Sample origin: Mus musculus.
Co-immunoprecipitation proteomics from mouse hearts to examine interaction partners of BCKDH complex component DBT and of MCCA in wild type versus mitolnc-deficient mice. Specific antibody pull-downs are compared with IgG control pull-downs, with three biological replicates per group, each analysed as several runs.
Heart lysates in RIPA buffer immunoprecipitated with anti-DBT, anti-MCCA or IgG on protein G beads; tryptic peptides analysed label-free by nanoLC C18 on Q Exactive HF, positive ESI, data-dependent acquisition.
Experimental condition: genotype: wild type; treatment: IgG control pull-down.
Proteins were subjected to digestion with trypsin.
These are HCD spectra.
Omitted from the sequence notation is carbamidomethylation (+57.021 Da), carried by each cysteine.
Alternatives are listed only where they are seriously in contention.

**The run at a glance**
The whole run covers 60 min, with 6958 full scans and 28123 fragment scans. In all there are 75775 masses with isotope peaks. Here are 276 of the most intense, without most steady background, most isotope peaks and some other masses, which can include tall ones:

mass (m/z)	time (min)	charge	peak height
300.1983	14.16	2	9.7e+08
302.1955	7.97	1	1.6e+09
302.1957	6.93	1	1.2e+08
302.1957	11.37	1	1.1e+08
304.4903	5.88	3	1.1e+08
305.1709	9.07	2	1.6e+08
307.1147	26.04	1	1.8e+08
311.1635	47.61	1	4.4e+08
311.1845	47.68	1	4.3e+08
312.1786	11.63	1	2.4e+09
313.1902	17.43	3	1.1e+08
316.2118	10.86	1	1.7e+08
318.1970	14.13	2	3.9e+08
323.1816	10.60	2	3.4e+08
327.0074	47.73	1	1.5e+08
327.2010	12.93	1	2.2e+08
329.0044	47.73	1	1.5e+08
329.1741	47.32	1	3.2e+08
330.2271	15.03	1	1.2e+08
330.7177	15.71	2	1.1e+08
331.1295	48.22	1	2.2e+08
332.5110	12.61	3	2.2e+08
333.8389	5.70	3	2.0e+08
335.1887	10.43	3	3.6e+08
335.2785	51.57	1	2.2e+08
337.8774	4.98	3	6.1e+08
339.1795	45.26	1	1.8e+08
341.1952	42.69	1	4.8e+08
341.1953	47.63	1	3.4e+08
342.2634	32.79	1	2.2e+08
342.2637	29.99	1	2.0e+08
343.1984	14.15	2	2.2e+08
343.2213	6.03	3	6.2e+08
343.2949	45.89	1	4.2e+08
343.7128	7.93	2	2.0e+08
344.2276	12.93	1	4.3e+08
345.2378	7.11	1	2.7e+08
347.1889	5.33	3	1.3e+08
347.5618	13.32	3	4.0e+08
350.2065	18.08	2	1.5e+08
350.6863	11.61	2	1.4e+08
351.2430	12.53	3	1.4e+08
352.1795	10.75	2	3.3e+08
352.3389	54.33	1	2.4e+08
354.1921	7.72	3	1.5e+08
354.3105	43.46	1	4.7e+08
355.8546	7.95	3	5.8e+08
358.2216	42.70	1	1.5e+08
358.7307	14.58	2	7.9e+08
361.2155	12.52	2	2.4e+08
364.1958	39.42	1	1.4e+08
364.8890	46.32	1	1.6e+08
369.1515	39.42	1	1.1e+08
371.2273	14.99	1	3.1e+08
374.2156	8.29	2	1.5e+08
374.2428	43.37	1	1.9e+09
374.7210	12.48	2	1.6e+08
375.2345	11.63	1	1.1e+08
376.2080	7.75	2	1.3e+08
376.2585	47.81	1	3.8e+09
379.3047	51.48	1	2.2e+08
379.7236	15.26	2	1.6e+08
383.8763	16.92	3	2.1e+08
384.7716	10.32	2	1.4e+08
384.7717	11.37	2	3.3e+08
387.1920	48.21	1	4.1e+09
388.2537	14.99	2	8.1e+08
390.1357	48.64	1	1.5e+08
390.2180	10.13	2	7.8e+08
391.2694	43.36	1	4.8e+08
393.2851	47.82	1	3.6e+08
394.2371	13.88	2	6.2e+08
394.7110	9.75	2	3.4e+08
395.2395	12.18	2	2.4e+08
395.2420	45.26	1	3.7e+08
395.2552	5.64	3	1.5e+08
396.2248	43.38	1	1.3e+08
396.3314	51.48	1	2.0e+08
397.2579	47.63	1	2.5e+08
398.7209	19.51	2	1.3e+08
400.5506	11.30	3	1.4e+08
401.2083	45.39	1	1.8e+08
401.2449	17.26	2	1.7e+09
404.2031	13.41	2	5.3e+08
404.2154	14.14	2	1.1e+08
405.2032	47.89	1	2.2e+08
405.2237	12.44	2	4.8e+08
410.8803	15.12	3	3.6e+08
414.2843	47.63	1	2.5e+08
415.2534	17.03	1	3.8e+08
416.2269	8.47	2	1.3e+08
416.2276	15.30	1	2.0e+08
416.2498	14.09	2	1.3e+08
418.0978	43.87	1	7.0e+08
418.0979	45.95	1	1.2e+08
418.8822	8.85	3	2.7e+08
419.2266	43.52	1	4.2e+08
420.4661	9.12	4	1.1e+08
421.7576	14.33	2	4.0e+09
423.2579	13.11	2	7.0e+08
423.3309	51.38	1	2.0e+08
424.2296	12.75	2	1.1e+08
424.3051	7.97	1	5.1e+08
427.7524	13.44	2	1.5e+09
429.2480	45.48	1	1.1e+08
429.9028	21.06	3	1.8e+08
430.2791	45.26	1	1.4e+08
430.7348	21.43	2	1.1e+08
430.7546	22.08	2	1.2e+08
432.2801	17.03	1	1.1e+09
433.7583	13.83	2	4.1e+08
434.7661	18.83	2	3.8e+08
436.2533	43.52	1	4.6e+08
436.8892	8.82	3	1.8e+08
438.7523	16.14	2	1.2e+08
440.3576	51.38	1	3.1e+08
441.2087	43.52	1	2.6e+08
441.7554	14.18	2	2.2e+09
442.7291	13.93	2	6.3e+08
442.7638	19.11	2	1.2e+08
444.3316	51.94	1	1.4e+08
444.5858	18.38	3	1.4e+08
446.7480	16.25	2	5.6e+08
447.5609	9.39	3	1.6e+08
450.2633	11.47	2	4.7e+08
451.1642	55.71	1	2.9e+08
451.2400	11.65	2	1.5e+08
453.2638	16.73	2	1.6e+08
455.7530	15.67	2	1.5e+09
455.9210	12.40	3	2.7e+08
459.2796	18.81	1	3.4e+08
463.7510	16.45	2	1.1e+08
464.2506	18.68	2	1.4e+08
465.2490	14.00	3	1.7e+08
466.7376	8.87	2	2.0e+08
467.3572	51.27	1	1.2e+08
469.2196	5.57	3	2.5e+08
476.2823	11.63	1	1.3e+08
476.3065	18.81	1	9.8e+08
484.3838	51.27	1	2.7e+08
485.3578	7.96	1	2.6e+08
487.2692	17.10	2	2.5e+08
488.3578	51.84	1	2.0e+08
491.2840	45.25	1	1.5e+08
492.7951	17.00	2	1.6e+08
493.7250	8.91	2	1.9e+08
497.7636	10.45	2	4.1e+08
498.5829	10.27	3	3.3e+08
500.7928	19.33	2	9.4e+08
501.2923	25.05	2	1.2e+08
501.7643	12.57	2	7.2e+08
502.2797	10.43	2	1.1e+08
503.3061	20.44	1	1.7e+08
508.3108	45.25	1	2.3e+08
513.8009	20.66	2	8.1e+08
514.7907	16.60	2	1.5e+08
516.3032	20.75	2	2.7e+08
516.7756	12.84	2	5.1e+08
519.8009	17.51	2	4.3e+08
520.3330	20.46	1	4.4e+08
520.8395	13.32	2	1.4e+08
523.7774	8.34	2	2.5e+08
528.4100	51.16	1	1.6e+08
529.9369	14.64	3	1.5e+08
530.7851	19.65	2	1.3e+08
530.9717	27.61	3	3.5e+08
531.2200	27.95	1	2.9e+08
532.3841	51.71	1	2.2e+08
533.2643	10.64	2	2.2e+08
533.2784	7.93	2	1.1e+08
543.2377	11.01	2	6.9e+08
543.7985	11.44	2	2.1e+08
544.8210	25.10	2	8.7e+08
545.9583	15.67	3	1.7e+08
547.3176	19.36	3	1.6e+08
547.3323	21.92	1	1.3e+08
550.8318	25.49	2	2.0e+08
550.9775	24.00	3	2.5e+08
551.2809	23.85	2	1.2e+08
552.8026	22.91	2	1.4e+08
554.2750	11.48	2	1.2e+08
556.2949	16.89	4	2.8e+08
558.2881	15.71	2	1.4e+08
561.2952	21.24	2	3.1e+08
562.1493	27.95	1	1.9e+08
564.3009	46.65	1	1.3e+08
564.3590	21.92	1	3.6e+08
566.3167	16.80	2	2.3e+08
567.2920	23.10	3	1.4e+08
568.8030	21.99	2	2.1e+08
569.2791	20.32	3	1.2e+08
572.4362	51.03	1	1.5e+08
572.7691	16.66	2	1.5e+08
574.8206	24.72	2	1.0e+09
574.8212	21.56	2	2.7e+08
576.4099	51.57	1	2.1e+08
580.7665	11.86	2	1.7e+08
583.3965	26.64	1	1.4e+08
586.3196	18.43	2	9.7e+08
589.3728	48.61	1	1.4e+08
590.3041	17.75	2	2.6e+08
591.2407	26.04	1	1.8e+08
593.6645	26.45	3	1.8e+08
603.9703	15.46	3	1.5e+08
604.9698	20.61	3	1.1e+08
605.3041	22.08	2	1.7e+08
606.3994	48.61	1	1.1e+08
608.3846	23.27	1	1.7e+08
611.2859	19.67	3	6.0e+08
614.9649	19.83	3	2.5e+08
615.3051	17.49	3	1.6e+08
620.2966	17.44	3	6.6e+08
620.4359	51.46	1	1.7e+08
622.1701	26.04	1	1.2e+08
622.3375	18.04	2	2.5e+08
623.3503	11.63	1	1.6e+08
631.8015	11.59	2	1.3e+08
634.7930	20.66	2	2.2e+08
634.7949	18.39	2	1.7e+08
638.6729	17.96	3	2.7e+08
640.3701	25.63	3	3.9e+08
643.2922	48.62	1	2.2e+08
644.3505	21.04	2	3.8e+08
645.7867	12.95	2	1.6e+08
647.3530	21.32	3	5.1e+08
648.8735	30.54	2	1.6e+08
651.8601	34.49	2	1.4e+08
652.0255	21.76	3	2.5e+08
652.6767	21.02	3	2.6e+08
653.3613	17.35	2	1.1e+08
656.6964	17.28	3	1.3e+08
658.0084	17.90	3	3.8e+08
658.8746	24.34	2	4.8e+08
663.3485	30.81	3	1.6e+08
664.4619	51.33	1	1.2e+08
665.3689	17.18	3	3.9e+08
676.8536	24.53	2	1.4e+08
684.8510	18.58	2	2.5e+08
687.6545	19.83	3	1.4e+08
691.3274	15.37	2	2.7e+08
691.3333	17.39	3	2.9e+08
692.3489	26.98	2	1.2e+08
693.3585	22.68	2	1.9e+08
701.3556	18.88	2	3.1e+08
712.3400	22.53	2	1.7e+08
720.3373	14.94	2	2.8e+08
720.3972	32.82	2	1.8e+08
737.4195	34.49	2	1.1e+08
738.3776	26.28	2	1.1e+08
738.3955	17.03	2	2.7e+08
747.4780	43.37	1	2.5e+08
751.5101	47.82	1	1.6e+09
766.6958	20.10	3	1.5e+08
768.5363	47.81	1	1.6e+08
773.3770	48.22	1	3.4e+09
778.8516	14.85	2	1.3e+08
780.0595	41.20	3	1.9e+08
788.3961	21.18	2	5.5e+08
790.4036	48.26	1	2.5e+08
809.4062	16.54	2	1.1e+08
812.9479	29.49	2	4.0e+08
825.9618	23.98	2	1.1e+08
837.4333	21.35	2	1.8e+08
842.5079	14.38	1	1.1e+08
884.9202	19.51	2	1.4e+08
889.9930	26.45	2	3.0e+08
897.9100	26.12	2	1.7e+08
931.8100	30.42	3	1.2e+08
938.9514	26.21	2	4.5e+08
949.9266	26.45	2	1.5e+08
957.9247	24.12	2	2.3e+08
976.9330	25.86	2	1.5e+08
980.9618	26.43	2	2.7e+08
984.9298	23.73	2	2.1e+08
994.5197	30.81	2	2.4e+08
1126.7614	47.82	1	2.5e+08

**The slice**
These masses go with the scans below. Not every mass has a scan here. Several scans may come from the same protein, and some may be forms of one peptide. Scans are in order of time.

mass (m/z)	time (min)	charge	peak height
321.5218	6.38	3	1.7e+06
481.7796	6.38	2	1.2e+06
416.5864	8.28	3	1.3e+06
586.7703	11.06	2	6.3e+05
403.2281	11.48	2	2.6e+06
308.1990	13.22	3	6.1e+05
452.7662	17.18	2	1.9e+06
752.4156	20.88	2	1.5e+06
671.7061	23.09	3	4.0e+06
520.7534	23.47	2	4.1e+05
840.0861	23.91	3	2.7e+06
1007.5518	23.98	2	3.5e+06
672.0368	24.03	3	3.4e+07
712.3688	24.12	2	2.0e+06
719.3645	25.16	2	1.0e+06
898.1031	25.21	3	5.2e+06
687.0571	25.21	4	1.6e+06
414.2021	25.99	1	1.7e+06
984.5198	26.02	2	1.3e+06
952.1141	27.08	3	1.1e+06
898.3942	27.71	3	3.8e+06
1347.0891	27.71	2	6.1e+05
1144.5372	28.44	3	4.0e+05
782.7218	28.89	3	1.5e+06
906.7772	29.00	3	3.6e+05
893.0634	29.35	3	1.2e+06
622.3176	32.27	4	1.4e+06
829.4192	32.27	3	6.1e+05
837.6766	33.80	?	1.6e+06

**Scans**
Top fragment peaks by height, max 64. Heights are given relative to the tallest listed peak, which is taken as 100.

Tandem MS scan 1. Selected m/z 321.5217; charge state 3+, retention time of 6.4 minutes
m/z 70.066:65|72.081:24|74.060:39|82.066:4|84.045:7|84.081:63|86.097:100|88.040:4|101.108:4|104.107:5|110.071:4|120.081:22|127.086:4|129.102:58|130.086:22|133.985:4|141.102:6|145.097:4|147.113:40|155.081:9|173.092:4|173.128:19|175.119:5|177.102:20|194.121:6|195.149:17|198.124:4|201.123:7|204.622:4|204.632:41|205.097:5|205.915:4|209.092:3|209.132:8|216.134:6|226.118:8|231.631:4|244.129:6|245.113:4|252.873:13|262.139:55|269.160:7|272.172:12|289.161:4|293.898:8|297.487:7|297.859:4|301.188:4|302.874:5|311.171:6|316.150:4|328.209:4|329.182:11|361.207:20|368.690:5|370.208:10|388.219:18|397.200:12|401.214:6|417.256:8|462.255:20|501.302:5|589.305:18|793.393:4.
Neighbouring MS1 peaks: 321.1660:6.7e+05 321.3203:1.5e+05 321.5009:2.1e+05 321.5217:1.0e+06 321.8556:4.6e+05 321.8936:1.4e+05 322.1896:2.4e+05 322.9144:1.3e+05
Likeliest peptide: SKATLTVDK (98%)
Peak assignments:
ion	m/z
y1	147.113
y1 2+	74.060
y2	262.139
y3	361.207
y4	462.255
y4 2+	231.631
b2	216.134
b4	388.219
b5	501.302
y1-H2O	129.102
y1-NH3	130.086
y2-H2O	244.129
y2-NH3	245.113
b2-H2O	198.124
b3-H2O	269.160
b4-H2O	370.208
internal AT-CO	145.097
internal AT-H2O	155.081
internal AT	173.092
internal TV-CO	173.128
internal TV	201.123
internal KAT	301.188
internal TVD	316.150
immonium V	72.081
immonium K-NH3	84.081
immonium L/I	86.097
immonium D	88.040
immonium K	101.108
Another precursor seems to contribute: APGFGDNRK (3+, m/z 321.17): b3 226.118, y3 417.256, y5 589.305, y7 793.393

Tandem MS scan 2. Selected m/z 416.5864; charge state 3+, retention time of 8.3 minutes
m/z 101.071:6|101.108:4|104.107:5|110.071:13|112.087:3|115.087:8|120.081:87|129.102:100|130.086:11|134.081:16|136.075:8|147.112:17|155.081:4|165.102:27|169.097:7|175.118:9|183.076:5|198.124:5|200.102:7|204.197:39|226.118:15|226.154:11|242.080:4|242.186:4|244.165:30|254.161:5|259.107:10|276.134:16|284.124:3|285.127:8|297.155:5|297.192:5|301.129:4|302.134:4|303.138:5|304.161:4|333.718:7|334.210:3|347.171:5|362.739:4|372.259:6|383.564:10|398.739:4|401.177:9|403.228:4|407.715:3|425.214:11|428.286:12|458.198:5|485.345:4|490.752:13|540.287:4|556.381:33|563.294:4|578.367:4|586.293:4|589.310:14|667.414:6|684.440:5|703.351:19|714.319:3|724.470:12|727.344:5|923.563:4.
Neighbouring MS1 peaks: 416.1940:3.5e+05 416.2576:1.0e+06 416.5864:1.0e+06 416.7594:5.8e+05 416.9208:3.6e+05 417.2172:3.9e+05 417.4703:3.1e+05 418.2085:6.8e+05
Likeliest peptide: VPQAQPAKPALK (90%)
Peak assignments:
ion	m/z
y1	147.112
y4	428.286
y5	556.381
y7	724.470
y7 2+	362.739
y9	923.563
y11 3+	383.564
y1-H2O	129.102
y1-NH3	130.086
y2-H2O	242.186
a3	297.192
immonium Q	101.071
immonium K	101.108

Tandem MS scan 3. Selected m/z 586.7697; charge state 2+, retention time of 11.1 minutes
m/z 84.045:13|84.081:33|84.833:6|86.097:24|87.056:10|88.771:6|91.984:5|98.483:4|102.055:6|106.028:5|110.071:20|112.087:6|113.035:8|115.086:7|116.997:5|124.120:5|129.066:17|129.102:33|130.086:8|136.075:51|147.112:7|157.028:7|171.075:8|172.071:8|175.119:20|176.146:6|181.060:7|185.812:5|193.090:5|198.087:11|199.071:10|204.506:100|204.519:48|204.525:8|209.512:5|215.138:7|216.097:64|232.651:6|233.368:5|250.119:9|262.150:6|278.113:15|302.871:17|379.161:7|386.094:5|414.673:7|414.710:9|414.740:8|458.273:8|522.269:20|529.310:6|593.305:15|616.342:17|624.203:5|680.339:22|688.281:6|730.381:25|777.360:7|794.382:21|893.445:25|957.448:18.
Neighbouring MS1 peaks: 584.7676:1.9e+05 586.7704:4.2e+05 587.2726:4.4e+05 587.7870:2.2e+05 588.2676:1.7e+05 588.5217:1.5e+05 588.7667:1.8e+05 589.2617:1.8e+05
Likeliest peptide: TNYNSALM[Oxidation]SR (99%)
Peak assignments:
ion	m/z
y1	175.119
y2	262.150
y4	522.269
y5	593.305
y6	680.339
y7	794.382
y8	957.448
b2	216.097
b3	379.161
y4-CH4SO	458.273
y5-CH4SO	529.310
y6-CH4SO	616.342
y7-CH4SO	730.381
y7-NH3	777.360
y8-CH4SO	893.445
b2-H2O	198.087
b2-NH3	199.071
immonium L/I	86.097
immonium N	87.056
immonium R-NH3	112.087
immonium Y	136.075

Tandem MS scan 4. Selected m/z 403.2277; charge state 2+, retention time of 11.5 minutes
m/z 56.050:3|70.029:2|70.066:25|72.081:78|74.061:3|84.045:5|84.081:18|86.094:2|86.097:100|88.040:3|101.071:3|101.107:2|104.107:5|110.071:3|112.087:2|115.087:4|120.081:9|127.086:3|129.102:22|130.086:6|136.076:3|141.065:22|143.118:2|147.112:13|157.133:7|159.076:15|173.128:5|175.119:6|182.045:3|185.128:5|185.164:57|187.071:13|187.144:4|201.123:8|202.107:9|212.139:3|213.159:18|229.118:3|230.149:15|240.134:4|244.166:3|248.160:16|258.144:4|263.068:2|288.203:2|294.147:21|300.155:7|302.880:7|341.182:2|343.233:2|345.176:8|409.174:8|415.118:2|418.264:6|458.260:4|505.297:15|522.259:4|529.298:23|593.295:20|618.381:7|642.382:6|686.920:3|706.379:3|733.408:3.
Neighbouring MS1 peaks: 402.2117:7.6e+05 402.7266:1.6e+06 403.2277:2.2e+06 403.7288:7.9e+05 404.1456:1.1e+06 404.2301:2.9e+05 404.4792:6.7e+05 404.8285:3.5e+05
Likeliest peptide: VLAIDM[Oxidation]K (98%)
Peak assignments:
ion	m/z
y1	147.112
y2	294.147
y3	409.174
y4	522.259
y5	593.295
y6	706.379
b2	213.159
y1-H2O	129.102
y1-NH3	130.086
y2-CH4SO	230.149
y4-CH4SO	458.260
y5-CH4SO	529.298
y6-CH4SO	642.382
y6-NH3 2+	345.176
a2	185.164
internal LA-CO	157.133
internal LA	185.128
internal ID-CO	201.123
internal ID	229.118
internal DM[Oxidation]	263.068
immonium V	72.081
immonium K-NH3	84.081
immonium L/I	86.097
immonium D	88.040
immonium K	101.107
Another precursor seems to contribute: ADLSGITK (2+, m/z 402.73): b2 187.071, y2 248.160, b3 300.155, y4 418.264, y5 505.297, y6 618.381, y7 733.408

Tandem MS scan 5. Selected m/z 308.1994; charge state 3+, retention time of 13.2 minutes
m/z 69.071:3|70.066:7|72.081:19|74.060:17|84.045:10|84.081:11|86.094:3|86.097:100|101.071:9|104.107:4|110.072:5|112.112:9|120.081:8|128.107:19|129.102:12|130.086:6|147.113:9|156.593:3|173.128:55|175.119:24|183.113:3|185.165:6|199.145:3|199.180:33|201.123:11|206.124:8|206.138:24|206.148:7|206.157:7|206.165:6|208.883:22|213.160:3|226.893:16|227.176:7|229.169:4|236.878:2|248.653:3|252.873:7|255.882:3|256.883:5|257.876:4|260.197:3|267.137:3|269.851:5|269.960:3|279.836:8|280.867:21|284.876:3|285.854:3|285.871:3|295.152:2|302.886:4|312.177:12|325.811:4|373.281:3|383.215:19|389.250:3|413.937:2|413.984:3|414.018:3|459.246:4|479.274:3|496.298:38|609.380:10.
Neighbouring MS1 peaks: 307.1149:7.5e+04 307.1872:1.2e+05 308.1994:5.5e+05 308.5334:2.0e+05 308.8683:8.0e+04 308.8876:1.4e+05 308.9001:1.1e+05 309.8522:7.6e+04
Likeliest peptide: TVLIIAHR (50%) or TVLLIAHR (50%)
Peak assignments (best match):
ion	m/z
y1	175.119
y2	312.177
y2 2+	156.593
y3	383.215
y4	496.298
y4 2+	248.653
y5	609.380
b2	201.123
y2-NH3	295.152
y4-NH3	479.274
b2-H2O	183.113
a1	74.060
a2	173.128
internal VL-CO	185.165
internal LI-CO	199.180
internal VL	213.160
internal LI	227.176
immonium V	72.081
immonium L/I	86.097
immonium H	110.072

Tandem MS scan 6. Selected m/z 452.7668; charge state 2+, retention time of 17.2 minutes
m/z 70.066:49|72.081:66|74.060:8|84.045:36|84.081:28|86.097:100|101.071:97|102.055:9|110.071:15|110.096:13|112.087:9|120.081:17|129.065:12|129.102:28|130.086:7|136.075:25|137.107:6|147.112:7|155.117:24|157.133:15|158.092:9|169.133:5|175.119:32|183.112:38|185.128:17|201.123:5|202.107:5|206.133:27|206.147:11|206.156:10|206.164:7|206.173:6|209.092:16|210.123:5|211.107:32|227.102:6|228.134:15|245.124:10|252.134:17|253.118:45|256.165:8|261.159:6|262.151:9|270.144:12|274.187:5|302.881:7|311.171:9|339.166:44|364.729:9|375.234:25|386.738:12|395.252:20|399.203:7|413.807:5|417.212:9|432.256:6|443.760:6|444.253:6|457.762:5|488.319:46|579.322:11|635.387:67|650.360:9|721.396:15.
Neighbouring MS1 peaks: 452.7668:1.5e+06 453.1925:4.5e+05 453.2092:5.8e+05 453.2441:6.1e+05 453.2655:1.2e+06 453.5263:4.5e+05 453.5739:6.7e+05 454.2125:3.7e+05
Likeliest peptide: [Delta:H(2)C(2)]-DKFIISR (80%)
Peak assignments:
ion	m/z
y1	175.119
y2	262.151
y3	375.234
y4	488.319
y5	635.387
b2	270.144
b3	417.212
y1-NH3	158.092
y2-NH3	245.124
b2-H2O	252.134
b2-NH3	253.118
b3-H2O	399.203
parent-H2O 2+	443.760
parent-NH3 2+	444.253
immonium K-NH3	84.081
immonium L/I	86.097
immonium R-NH3	112.087
immonium F	120.081

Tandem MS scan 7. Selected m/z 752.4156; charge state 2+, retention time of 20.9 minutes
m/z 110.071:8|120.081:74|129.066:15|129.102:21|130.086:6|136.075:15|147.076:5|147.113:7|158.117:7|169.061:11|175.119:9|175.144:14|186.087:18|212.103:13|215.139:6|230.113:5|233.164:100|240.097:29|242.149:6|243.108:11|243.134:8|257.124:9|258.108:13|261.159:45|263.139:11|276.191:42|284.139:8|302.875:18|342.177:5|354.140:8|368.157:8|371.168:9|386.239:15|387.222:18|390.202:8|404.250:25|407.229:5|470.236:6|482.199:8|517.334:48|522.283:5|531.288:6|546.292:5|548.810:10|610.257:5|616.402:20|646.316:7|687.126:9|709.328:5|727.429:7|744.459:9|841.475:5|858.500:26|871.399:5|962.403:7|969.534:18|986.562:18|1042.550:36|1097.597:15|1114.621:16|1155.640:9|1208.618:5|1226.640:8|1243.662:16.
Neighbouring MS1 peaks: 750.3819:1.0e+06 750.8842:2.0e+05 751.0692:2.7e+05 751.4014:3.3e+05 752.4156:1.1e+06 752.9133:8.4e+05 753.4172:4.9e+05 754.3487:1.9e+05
Likeliest peptide: FLEQQNQVLRTK (99%)
Peak assignments:
ion	m/z
y1	147.113
y3	404.250
y4	517.334
y5	616.402
y6	744.459
y7	858.500
y8	986.562
y9	1114.621
y10	1243.662
b2	261.159
b3	390.202
b5	646.316
y1-H2O	129.102
y1-NH3	130.086
y3-H2O	386.239
y6-NH3	727.429
y7-NH3	841.475
y8-NH3	969.534
y9-NH3	1097.597
y9-H2O 2+	548.810
y10-NH3	1226.640
b7-NH3	871.399
a2	233.164
internal LE-CO	215.139
internal EQ-CO	230.113
internal EQ-H2O	240.097
internal QN	243.108
internal LE	243.134
internal QQ	257.124
internal EQ	258.108
immonium F	120.081

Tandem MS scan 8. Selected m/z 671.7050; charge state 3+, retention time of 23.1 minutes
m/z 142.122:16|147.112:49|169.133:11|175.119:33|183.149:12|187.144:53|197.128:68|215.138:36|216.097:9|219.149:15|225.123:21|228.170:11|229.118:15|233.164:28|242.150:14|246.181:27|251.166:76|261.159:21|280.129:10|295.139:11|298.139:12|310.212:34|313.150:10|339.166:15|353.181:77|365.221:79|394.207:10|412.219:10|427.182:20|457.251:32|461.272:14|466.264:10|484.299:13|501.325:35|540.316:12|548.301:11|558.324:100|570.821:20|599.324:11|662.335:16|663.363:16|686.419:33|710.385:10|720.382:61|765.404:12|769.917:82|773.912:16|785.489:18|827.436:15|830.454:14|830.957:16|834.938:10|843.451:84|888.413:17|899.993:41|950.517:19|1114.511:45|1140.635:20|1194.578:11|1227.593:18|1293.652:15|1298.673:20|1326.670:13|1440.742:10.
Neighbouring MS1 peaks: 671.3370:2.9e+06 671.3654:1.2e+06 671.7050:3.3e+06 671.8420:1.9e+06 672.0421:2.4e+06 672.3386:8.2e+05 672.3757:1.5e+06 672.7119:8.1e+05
Likeliest peptide: LTLFVNGQPRPLESSQVK (90%)
Peak assignments:
ion	m/z
y1	147.112
y2	246.181
y4	461.272
y5	548.301
y10	1140.635
y10 2+	570.821
y12 2+	663.363
y13 2+	720.382
y14 2+	769.917
y15 2+	843.451
y16 2+	899.993
y17 2+	950.517
b2	215.138
y2-H2O	228.170
y15-NH3 2+	834.938
b2-H2O	197.128
b3-H2O	310.212
a2	187.144

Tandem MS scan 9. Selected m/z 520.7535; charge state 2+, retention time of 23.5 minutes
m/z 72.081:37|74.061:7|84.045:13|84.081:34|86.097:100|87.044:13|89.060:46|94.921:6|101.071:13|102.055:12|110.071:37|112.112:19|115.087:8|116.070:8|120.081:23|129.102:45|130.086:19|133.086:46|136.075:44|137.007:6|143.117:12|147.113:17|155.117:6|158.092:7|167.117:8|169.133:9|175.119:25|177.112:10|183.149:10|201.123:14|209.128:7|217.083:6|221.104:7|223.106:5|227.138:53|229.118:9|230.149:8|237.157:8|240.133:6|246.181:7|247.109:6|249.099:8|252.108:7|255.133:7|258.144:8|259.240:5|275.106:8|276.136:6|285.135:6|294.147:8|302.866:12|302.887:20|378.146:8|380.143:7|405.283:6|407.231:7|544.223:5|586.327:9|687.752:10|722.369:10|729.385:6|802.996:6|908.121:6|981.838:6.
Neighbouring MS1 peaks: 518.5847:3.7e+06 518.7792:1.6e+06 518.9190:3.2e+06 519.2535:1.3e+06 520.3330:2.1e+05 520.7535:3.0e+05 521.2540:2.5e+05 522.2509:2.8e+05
Likeliest peptide: no peptide assigned

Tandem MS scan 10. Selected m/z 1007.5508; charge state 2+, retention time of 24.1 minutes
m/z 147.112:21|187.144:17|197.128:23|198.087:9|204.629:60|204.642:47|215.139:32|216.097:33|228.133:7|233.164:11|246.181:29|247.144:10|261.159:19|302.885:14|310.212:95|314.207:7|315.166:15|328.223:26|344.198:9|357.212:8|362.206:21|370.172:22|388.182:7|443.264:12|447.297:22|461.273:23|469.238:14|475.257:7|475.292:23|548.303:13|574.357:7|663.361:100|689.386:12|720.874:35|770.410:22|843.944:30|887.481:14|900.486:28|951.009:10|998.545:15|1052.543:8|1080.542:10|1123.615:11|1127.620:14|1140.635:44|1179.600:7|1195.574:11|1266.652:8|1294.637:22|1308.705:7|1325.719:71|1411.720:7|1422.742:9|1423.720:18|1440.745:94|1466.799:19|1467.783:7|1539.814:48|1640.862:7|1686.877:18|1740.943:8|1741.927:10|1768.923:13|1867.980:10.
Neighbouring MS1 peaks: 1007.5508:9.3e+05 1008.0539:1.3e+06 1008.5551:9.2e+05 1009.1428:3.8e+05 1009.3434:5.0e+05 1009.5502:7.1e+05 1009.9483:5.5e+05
Relative to scan 8, the neutral mass is about 0.99 Da heavier. Shared peaks include that scan's b2, y1, y2, y4, y5, y10 and y12 2+. Moved by the same mass, divided by the ion's charge: scan 8's y13 2+ to 720.874, y14 2+ to 770.410, y15 2+ to 843.944, y16 2+ to 900.486, y17 2+ to 951.009.
Likeliest peptide: LTLFVN[Deamidated]GQPRPLESSQVK (99%)
Peak assignments:
ion	m/z
y1	147.112
y2	246.181
y4	461.273
y5	548.303
y8	887.481
y10	1140.635
y12	1325.719
y12 2+	663.361
y13	1440.745
y13 2+	720.874
y14	1539.814
y14 2+	770.410
y15	1686.877
y15 2+	843.944
y16 2+	900.486
y17 2+	951.009
b2	215.139
b3	328.223
b4	475.292
b5	574.357
b6	689.386
b10	1127.620
b13	1466.799
b15	1640.862
b16	1768.923
b17	1867.980
y3-NH3	357.212
y4-H2O	443.264
y10-NH3	1123.615
y13-H2O	1422.742
y13-NH3	1423.720
b2-H2O	197.128
b3-H2O	310.212
a2	187.144
a4	447.297
parent-H2O 2+	998.545
internal SQ-H2O	198.087
internal SQ	216.097
internal QV	228.133
internal LF-CO	233.164
internal FV	247.144
internal LF	261.159
internal SQV	315.166
internal TLF-H2O	344.198
internal TLF	362.206
internal LFVN[Deamidated]	475.257

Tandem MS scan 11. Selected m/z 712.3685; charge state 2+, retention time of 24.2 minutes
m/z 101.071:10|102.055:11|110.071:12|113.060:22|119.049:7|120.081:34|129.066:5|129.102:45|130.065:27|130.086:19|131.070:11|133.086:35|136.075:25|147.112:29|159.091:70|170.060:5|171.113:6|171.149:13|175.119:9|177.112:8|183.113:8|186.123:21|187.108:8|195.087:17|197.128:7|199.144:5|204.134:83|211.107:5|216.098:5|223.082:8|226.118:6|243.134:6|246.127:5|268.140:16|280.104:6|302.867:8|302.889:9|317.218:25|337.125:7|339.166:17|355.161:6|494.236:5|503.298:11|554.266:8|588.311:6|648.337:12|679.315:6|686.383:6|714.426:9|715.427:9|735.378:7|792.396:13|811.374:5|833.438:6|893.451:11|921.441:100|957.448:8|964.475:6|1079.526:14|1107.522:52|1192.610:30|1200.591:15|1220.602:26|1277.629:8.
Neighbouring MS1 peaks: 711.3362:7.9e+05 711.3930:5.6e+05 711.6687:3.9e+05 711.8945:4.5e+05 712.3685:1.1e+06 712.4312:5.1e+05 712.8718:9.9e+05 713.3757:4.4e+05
Likeliest peptide: [Gln->pyro-Glu]-QRPEQGLEWIGK (99%)
Peak assignments:
ion	m/z
y1	147.112
y2	204.134
y3	317.218
y4	503.298
b2	268.140
b4	494.236
b6	679.315
b7	792.396
b8	921.441
b9	1107.522
b9 2+	554.266
b10	1220.602
b11	1277.629
y1-H2O	129.102
y1-NH3	130.086
y2-H2O	186.123
y2-NH3	187.108
y11-NH3 2+	648.337
a8	893.451
a9	1079.526
a10	1192.610
internal GL	171.113
internal LE	243.134
internal PEQ	355.161
immonium Q	101.071
immonium E	102.055
immonium W	159.091

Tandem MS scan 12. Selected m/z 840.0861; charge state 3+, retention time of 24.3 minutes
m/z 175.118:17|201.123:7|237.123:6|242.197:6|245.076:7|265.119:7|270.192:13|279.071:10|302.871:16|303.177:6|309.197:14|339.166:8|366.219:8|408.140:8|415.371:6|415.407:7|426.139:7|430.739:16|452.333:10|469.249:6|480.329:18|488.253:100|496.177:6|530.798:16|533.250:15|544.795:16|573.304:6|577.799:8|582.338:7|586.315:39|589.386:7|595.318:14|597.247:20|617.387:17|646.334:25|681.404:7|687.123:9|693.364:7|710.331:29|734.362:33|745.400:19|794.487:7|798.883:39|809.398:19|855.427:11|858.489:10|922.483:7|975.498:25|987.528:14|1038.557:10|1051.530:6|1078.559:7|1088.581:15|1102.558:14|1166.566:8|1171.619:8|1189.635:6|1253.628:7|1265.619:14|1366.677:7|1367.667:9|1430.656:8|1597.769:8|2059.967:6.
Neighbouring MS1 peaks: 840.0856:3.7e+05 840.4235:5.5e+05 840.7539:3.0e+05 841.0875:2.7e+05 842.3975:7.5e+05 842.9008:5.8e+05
Likeliest peptide: RIPIHNEDITYDELVLM[Oxidation]M[Oxidation]QR (99%)
Peak assignments:
ion	m/z
y1	175.118
y2	303.177
y4	597.247
y5	710.331
y6	809.398
y7	922.483
y8	1051.530
y11	1430.656
b2	270.192
b4	480.329
b5	617.387
b5 2+	309.197
b6 2+	366.219
b7 2+	430.739
b8	975.498
b8 2+	488.253
b9	1088.581
b9 2+	544.795
b10	1189.635
b10 2+	595.318
b12 2+	734.362
b13 2+	798.883
b14 2+	855.427
y4-CH4SO	533.250
y5-CH4SO	646.334
y6-CH4SO	745.400
y7-CH4SO	858.489
y8-CH4SO	987.528
y9-CH4SO	1102.558
y10-CH4SO	1265.619
b10-H2O	1171.619
b10-H2O 2+	586.315
a2	242.197
a4	452.333
internal TY-CO	237.123
internal ED	245.076
internal TY	265.119
internal YDE	408.140
internal HNED	496.177

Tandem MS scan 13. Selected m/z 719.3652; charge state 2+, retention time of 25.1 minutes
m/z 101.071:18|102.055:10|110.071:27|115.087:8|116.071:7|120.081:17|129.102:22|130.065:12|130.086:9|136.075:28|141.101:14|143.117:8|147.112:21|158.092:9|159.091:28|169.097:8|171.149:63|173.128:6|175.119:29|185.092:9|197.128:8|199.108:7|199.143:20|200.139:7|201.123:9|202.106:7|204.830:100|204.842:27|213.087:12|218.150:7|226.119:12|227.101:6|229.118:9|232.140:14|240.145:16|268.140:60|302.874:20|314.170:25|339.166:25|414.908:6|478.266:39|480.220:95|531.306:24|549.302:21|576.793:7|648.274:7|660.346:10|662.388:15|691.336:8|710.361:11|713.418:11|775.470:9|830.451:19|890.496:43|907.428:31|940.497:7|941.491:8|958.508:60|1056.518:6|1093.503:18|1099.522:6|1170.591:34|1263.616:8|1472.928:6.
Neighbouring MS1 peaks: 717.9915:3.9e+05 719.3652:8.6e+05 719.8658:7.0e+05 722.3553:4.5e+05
Likeliest peptide: [Gln->pyro-Glu]-QRPDQGLEWIGR (99%)
Peak assignments:
ion	m/z
y1	175.119
y2	232.140
y4	531.306
y5	660.346
y7	830.451
y8	958.508
y10	1170.591
b2	268.140
b4	480.220
b8	907.428
b9	1093.503
b11	1263.616
y1-NH3	158.092
y8-H2O	940.497
y8-NH3	941.491
y9-NH3	1056.518
y10-H2O 2+	576.793
b6-NH3	648.274
a2	240.145
parent-H2O 2+	710.361
immonium Q	101.071
immonium E	102.055
immonium W	159.091

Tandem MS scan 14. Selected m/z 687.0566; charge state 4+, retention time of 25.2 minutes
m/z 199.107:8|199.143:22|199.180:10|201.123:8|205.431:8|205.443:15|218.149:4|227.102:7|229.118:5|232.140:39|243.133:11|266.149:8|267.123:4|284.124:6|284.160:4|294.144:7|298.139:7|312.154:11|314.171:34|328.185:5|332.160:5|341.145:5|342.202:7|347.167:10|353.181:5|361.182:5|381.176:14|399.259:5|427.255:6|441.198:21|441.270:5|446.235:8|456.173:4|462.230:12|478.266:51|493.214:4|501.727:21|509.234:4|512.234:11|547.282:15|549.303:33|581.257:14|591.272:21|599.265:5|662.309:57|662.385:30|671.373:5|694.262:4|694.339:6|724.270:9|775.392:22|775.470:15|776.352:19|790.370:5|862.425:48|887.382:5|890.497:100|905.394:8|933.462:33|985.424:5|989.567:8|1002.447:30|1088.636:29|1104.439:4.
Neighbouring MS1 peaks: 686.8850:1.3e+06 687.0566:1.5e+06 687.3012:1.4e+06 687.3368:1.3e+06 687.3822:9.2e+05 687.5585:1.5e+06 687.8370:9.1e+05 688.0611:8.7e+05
Likeliest peptide: LLDSLEPPGEPGPSTSIPENDTVDGR and an iron(III) ion in place of three protons (+52.911 Da), position not fixed by the fragments (40%)
Peak assignments:
ion	m/z
y2	232.140
y3	347.167
y4	446.235
y5	547.282
y6	662.309
y7	776.352
y8	905.394
y9	1002.447
y9 2+	501.727
b3	342.202
b6	724.270
b10	1104.439
y8-H2O	887.382
y9-NH3	985.424
y9-NH3 2+	493.214
a2	199.180
internal PGE	284.124
internal PEN	341.145
internal PPGE	381.176
internal PEND	456.173

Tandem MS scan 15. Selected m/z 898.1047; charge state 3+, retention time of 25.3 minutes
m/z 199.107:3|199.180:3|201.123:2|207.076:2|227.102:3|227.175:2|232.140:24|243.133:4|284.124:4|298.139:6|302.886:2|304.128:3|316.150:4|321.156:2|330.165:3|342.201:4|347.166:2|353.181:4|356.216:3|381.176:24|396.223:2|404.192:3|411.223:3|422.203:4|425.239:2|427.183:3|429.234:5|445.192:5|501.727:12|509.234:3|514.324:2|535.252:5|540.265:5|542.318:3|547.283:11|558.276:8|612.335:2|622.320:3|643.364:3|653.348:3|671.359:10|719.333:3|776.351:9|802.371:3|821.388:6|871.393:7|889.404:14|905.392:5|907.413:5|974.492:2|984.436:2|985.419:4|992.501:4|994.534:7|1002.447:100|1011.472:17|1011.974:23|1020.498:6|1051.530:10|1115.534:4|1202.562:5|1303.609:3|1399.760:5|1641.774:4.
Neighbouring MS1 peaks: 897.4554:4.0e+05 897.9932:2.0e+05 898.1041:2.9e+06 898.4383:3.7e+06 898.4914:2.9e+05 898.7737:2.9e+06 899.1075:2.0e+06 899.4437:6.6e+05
Likeliest peptide: LLDSLEPPGEPGPSTSIPENDTVDGR (99%)
Peak assignments:
ion	m/z
y2	232.140
y3	347.166
y5	547.283
y7	776.351
y8	905.392
y9	1002.447
y9 2+	501.727
y10	1115.534
y11	1202.562
y12	1303.609
y16	1641.774
y16 2+	821.388
y20 2+	1011.472
b2	227.175
b3	342.201
b4	429.234
b5	542.318
b6	671.359
b10	1051.530
y9-H2O	984.436
y9-NH3	985.419
b4-H2O	411.223
b6-H2O	653.348
a2	199.180
a5	514.324
a6	643.364
internal EP-CO	199.107
internal SL	201.123
internal EP	227.102
internal LE	243.133
internal PGE	284.124
internal LDS-H2O	298.139
internal LDS	316.150
internal SLE	330.165
internal EPPG	381.176
internal DSLE	445.192
internal PPGEPG	535.252
y20 2+ isotope	1011.974

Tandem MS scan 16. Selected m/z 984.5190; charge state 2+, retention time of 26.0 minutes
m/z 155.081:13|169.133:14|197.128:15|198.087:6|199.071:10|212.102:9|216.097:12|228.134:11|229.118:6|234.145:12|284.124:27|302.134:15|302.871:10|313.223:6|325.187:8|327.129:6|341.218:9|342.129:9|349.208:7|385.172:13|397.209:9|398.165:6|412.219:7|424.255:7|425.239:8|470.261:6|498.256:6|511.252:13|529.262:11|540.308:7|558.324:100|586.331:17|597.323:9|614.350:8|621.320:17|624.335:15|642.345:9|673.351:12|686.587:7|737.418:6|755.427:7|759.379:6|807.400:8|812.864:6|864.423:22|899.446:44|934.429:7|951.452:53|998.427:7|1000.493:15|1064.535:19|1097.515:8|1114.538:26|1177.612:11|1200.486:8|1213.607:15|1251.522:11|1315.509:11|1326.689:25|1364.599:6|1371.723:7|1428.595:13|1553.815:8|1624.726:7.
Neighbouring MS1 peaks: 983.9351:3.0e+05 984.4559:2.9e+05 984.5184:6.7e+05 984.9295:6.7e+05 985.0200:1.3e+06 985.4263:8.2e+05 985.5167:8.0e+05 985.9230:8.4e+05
Likeliest peptide: ATEIGGILVNTPEDPNLSK (99%)
Peak assignments:
ion	m/z
y2	234.145
y5	558.324
y6	673.351
y8	899.446
y9	1000.493
y10	1114.538
y11	1213.607
y12	1326.689
y15	1553.815
b3	302.134
b6	529.262
b7	642.345
b8	755.427
y5-H2O	540.308
y10-NH3	1097.515
b2-H2O	155.081
b3-H2O	284.124
b4-H2O	397.209
b6-H2O	511.252
b7-H2O	624.335
b8-H2O	737.418
a7	614.350
internal NT-H2O	198.087
internal PN	212.102
internal NT	216.097
internal NL	228.134
internal PNL	325.187
internal DPN	327.129
internal IGGI	341.218
internal PED	342.129
internal VNTP	412.219

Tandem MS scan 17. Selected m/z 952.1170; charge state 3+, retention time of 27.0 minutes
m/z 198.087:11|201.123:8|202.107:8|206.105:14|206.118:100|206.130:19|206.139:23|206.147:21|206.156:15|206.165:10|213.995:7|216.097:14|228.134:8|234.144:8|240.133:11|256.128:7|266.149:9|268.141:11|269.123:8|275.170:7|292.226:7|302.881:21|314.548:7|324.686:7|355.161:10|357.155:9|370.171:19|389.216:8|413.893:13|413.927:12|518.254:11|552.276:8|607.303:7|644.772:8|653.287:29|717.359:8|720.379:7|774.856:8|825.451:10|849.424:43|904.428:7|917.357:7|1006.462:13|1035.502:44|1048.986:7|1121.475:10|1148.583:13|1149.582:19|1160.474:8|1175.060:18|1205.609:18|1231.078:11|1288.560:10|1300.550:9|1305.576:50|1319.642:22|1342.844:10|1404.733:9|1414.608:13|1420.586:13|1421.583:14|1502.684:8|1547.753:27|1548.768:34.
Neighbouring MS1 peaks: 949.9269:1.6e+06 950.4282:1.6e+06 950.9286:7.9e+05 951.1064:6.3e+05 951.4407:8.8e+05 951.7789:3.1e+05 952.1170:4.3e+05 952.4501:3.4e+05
Likeliest peptide: Q[Ammonia-loss]RPGQGLEWIGEINPNDGRSNYNEK (25%) or QRPGQ[Ammonia-loss]GLEWIGEINPNDGRSNYNEK (15%)
Peak assignments (best match):
ion	m/z
b2	268.141
b7	720.379
b8	849.424
b9	1035.502
b9 2+	518.254
b10	1148.583
b11	1205.609

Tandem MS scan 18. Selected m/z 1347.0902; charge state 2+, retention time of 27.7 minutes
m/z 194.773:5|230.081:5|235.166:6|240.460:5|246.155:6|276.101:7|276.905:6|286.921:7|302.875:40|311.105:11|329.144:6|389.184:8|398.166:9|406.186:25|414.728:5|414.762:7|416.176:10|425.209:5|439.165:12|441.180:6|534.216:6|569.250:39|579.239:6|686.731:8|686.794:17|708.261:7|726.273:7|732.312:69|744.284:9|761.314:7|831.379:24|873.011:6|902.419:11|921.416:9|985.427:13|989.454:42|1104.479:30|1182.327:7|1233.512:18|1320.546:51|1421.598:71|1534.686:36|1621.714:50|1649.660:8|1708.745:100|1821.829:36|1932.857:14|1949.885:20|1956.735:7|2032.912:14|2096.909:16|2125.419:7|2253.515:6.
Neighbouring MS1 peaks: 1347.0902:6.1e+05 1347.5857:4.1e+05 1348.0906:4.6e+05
Likeliest peptide: SSSTAYM[Oxidation]QLSSLTSEDSAVYYCAR (99%)
Peak assignments:
ion	m/z
y2	246.155
y3	406.186
y4	569.250
y5	732.312
y6	831.379
y7	902.419
y8	989.454
y9	1104.479
y10	1233.512
y11	1320.546
y12	1421.598
y13	1534.686
y14	1621.714
y15	1708.745
y16	1821.829
y17	1949.885
y18	2096.909
b7	744.284
b9	985.427
y17-NH3	1932.857
y18-CH4SO	2032.912
b5-H2O	416.176
b6-H2O	579.239
b7-H2O	726.273
internal M[Oxidation]Q	276.101
internal YM[Oxidation]	311.105
internal M[Oxidation]QL	389.184
internal YM[Oxidation]Q	439.165

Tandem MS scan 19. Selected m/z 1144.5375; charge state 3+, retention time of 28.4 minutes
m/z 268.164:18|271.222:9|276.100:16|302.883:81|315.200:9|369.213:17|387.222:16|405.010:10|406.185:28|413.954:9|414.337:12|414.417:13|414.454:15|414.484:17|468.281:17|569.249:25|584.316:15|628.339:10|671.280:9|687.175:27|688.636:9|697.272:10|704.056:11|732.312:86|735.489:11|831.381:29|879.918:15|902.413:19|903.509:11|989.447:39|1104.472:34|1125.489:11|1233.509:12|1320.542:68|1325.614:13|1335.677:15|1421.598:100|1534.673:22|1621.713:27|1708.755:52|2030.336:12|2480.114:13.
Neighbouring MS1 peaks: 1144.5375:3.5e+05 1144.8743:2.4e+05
Likeliest peptide: ATLTVDKPSSTAYM[Oxidation]QLSSLTSEDSAVYYCAR (99%)
Peak assignments:
ion	m/z
y3	406.185
y4	569.249
y5	732.312
y6	831.381
y7	902.413
y8	989.447
y9	1104.472
y10	1233.509
y11	1320.542
y12	1421.598
y13	1534.673
y14	1621.713
y15	1708.755
b4	387.222
b13	1335.677
b3-H2O	268.164
b4-H2O	369.213
b5-H2O	468.281
internal M[Oxidation]Q	276.100

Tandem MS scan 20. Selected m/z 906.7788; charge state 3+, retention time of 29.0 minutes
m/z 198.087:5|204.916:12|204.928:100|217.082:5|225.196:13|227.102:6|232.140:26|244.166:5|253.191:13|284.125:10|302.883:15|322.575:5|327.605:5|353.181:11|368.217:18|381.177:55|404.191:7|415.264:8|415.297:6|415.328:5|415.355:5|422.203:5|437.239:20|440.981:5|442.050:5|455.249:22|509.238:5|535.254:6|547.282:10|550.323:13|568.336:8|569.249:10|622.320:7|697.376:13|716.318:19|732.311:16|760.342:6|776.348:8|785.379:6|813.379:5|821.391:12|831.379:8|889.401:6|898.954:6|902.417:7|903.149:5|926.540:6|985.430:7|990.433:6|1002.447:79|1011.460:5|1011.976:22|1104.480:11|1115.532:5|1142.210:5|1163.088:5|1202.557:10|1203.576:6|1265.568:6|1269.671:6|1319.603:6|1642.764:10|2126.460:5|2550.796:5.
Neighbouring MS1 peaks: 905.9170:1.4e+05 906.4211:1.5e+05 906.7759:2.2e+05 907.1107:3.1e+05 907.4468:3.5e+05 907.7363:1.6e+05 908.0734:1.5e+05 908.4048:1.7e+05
Likeliest peptide: [Delta:H(2)C(2)]-LLDSLEPPGEPGPSTSIPENDTVDGR (40%)
Peak assignments:
ion	m/z
y2	232.140
y5	547.282
y7	776.348
y9	1002.447
y10	1115.532
y11	1202.557
y16 2+	821.391
b2	253.191
b3	368.217
b4	455.249
b5	568.336
b6	697.376
b4-H2O	437.239
b5-H2O	550.323
a2	225.196
internal PGE	284.125
internal EPPG	381.177
internal PPGEPG	535.254

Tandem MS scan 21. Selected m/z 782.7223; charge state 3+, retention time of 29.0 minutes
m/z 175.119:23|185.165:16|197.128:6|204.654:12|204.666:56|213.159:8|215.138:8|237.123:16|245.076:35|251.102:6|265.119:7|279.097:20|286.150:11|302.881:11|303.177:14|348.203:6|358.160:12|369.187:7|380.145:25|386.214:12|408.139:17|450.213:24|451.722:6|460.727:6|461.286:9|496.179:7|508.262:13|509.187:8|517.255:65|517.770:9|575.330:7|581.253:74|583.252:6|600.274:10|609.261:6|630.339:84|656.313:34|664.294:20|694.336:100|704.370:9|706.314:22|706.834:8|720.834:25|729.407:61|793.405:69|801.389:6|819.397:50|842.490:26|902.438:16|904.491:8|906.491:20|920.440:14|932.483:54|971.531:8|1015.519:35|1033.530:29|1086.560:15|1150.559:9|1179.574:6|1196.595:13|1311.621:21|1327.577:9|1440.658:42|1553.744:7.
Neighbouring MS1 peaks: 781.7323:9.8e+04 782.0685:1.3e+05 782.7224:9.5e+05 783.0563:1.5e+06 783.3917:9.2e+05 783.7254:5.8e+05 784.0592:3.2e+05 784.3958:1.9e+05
Likeliest peptide: IPIHNEDITYDELVLMM[Oxidation]QR (95%)
Peak assignments:
ion	m/z
y1	175.119
y2	303.177
y3	450.213
y4	581.253
y5	694.336
y6	793.405
y7	906.491
y9	1150.559
b4	461.286
b5	575.330
b6	704.370
b7	819.397
b8	932.483
b9	1033.530
b10	1196.595
b11	1311.621
b11 2+	656.313
b12	1440.658
b12 2+	720.834
b13	1553.744
y2-NH3	286.150
y3-CH4SO	386.214
y4-CH4SO	517.255
y5-CH4SO	630.339
y6-CH4SO	729.407
y7-CH4SO	842.490
y8-CH4SO	971.531
y9-CH4SO	1086.560
b7-H2O	801.389
b9-H2O	1015.519
b9-H2O 2+	508.262
b10-NH3	1179.574
a8	904.491
internal LV-CO	185.165
internal IT-H2O	197.128
internal LV	213.159
internal IT	215.138
internal TY-CO	237.123
internal ED	245.076
internal YD-CO	251.102
internal TY	265.119
internal YD	279.097
internal PIH	348.203
internal EDI	358.160
internal TYD	380.145
internal YDE	408.139
internal HNED	496.179
internal TYDE	509.187
internal PIHNED	706.314

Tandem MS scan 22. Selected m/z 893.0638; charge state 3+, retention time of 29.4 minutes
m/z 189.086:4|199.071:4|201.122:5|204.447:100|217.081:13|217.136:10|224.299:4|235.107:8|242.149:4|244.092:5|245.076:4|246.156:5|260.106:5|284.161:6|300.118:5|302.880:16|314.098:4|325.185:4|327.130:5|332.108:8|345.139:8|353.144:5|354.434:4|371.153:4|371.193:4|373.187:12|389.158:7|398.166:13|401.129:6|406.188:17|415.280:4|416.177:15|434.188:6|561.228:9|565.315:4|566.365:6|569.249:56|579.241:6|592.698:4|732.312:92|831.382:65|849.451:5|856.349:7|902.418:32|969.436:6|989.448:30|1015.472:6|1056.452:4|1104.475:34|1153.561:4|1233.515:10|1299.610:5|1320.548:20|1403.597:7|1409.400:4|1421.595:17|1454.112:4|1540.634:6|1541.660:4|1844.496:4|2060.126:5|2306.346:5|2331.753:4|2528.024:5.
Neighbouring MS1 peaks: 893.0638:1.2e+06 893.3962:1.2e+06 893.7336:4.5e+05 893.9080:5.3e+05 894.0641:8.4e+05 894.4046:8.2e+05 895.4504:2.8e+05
Relative to scan 18, this peptide measures about 16.00 Da lighter. The peaks in common include scan 18's y5, y6, y7, y8, y9, y10, y11 and y12. Moved by the same mass: scan 18's b9 to 969.436.
Likeliest peptide: SSSTAYMQLSSLTSEDSAVYYCAR (99%)
Peak assignments:
ion	m/z
y2	246.156
y3	406.188
y4	569.249
y5	732.312
y6	831.382
y7	902.418
y8	989.448
y9	1104.475
y10	1233.515
y11	1320.548
y12	1421.595
b5	434.188
b8	856.349
b9	969.436
y3-NH3	389.158
y12-H2O	1403.597
b3-H2O	244.092
b4-H2O	345.139
b5-H2O	416.177
b6-H2O	579.241
internal ST	189.086
internal SE-H2O	199.071
internal LS	201.122
internal SE	217.081
internal AY	235.107
internal QL	242.149
internal ED	245.076
internal MQ	260.106
internal SED-H2O	314.098
internal SED	332.108
internal MQL	373.187

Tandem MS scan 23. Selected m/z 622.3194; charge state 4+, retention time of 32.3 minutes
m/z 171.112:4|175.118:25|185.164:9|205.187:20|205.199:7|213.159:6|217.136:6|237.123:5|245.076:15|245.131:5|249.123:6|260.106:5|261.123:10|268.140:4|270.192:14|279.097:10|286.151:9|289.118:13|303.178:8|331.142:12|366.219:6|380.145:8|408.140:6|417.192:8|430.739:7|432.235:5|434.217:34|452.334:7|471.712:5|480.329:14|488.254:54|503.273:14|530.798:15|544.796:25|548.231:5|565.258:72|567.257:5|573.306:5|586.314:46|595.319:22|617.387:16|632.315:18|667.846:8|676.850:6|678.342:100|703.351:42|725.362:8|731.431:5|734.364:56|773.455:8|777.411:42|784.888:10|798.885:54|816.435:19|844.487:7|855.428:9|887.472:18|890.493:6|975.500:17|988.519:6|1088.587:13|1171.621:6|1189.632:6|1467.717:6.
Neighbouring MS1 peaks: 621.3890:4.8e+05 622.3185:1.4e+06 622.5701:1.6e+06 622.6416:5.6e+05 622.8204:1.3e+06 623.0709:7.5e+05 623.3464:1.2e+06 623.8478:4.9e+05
Relative to scan 12, the neutral mass is about 31.99 Da lighter. The peaks in common include that scan's b9 2+, b10, b10 2+, b12 2+, b13 2+, b14 2+, y1 and y2. Shifted by that mass: that scan's y4 to 565.258, y5 to 678.342, y6 to 777.411, y7 to 890.493.
Likeliest peptide: RIPIHNEDITYDELVLMMQR (99%)
Peak assignments:
ion	m/z
y1	175.118
y2	303.178
y3	434.217
y4	565.258
y5	678.342
y6	777.411
y7	890.493
b2	270.192
b4	480.329
b5	617.387
b6	731.431
b6 2+	366.219
b7 2+	430.739
b8	975.500
b8 2+	488.254
b9	1088.587
b9 2+	544.796
b10	1189.632
b10 2+	595.319
b11 2+	676.850
b12	1467.717
b12 2+	734.364
b13 2+	798.885
b14 2+	855.428
y2-NH3	286.151
y3-NH3	417.192
y4-NH3	548.231
b10-H2O	1171.621
b10-H2O 2+	586.314
b11-H2O 2+	667.846
b12-H2O 2+	725.362
a4	452.334
internal LV-CO	185.164
internal LV	213.159
internal LM-CO	217.136
internal ED	245.076
internal LM	245.131
internal MQ	260.106
internal YD	279.097
internal TYD	380.145
internal YDE	408.140
Another precursor seems to contribute: AVCMLSNTTAIAEAWAR (3+, m/z 622.31): b2 171.112, b3 331.142, y3 432.235, y4 503.273, y5 632.315, y6 703.351, y7 816.435, y8 887.472, y9 988.519

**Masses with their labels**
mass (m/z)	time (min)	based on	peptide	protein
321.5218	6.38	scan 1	SKATLTVDK	Ighv1-72 (or a close relative)
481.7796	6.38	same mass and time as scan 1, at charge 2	SKATLTVDK	Ighv1-72 (or a close relative)
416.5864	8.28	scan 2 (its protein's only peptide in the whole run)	VPQAQPAKPALK	Stau1 (rests on one peptide)
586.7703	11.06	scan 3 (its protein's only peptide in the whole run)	TNYNSALM[Oxidation]SR	IgM heavy chain variable region (K7TD91) (rests on one peptide)
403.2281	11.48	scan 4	VLAIDM[Oxidation]K	Ephx2
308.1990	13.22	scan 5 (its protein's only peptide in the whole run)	TVLIIAHR (I or L uncertain)	Abcc6 (or a close relative) (rests on one peptide)
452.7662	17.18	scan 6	[Delta:H(2)C(2)]-DKFIISR (uncertain)	Igh (or a close relative), if the peptide is right
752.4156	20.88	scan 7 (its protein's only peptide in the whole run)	FLEQQNQVLRTK	Krt2 (or a close relative), a contaminant (rests on one peptide)
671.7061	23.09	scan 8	LTLFVNGQPRPLESSQVK	Tfg
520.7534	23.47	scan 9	unknown	-
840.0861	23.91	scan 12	RIPIHNEDITYDELVLM[Oxidation]M[Oxidation]QR	Tfg
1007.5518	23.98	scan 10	LTLFVN[Deamidated]GQPRPLESSQVK	Tfg
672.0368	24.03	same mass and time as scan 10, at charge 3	LTLFVN[Deamidated]GQPRPLESSQVK	Tfg
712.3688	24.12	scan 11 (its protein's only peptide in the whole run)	[Gln->pyro-Glu]-QRPEQGLEWIGK	IgG1 heavy chain VDJ region (X5J5F2) (rests on one peptide)
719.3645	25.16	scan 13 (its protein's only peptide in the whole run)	[Gln->pyro-Glu]-QRPDQGLEWIGR	IgG1 heavy chain VDJ region (X5J5Q7) (rests on one peptide)
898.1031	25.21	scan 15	LLDSLEPPGEPGPSTSIPENDTVDGR	Tfg
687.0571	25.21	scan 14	LLDSLEPPGEPGPSTSIPENDTVDGR with an iron(III) ion in place of three protons (+52.911 Da); the site is not settled (only a guess)	Tfg, if the peptide is right
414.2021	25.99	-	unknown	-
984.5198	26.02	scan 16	ATEIGGILVNTPEDPNLSK	Ephx2
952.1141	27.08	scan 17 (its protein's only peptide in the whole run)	Q[Ammonia-loss]RPGQGLEWIGEINPNDGRSNYNEK (only a guess)	Ig heavy chain V region TEPC 1017 (P03980), if the peptide is right (rests on one peptide)
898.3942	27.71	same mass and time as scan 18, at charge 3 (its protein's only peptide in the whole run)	SSSTAYM[Oxidation]QLSSLTSEDSAVYYCAR	Ighv1-64 (rests on one peptide)
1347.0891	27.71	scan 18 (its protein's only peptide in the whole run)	SSSTAYM[Oxidation]QLSSLTSEDSAVYYCAR	Ighv1-64 (rests on one peptide)
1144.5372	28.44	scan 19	ATLTVDKPSSTAYM[Oxidation]QLSSLTSEDSAVYYCAR	Ighv1-72 (or a close relative)
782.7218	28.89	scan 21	IPIHNEDITYDELVLMM[Oxidation]QR	Tfg
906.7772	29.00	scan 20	[Delta:H(2)C(2)]-LLDSLEPPGEPGPSTSIPENDTVDGR (only a guess)	Tfg, if the peptide is right
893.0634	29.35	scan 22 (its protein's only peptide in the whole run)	SSSTAYMQLSSLTSEDSAVYYCAR	Ighv1-64 (rests on one peptide)
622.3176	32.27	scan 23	RIPIHNEDITYDELVLMMQR	Tfg
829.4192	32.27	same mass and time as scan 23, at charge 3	RIPIHNEDITYDELVLMMQR	Tfg
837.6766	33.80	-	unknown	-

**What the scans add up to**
- Scans 1 and 19: 2 peptides of Ig heavy chain V region 1-72 (Ighv1-72, P06328). These scans cover residues 85-117 of its 117 residues. Each could also come from a close relative.
- Scans 4 and 16: 2 peptides of Bifunctional epoxide hydrolase 2 (Ephx2, P34914). These scans cover residues 286-292 and 421-439 of its 554 residues.
- Scans 8, 10, 12, 15, 21 and 23: 4 peptides of TFG protein (Tfg, Q9Z1A1). These scans cover residues 23-42, 86-103 and 119-144 of its 397 residues. Scans 14 and 20 may belong here too.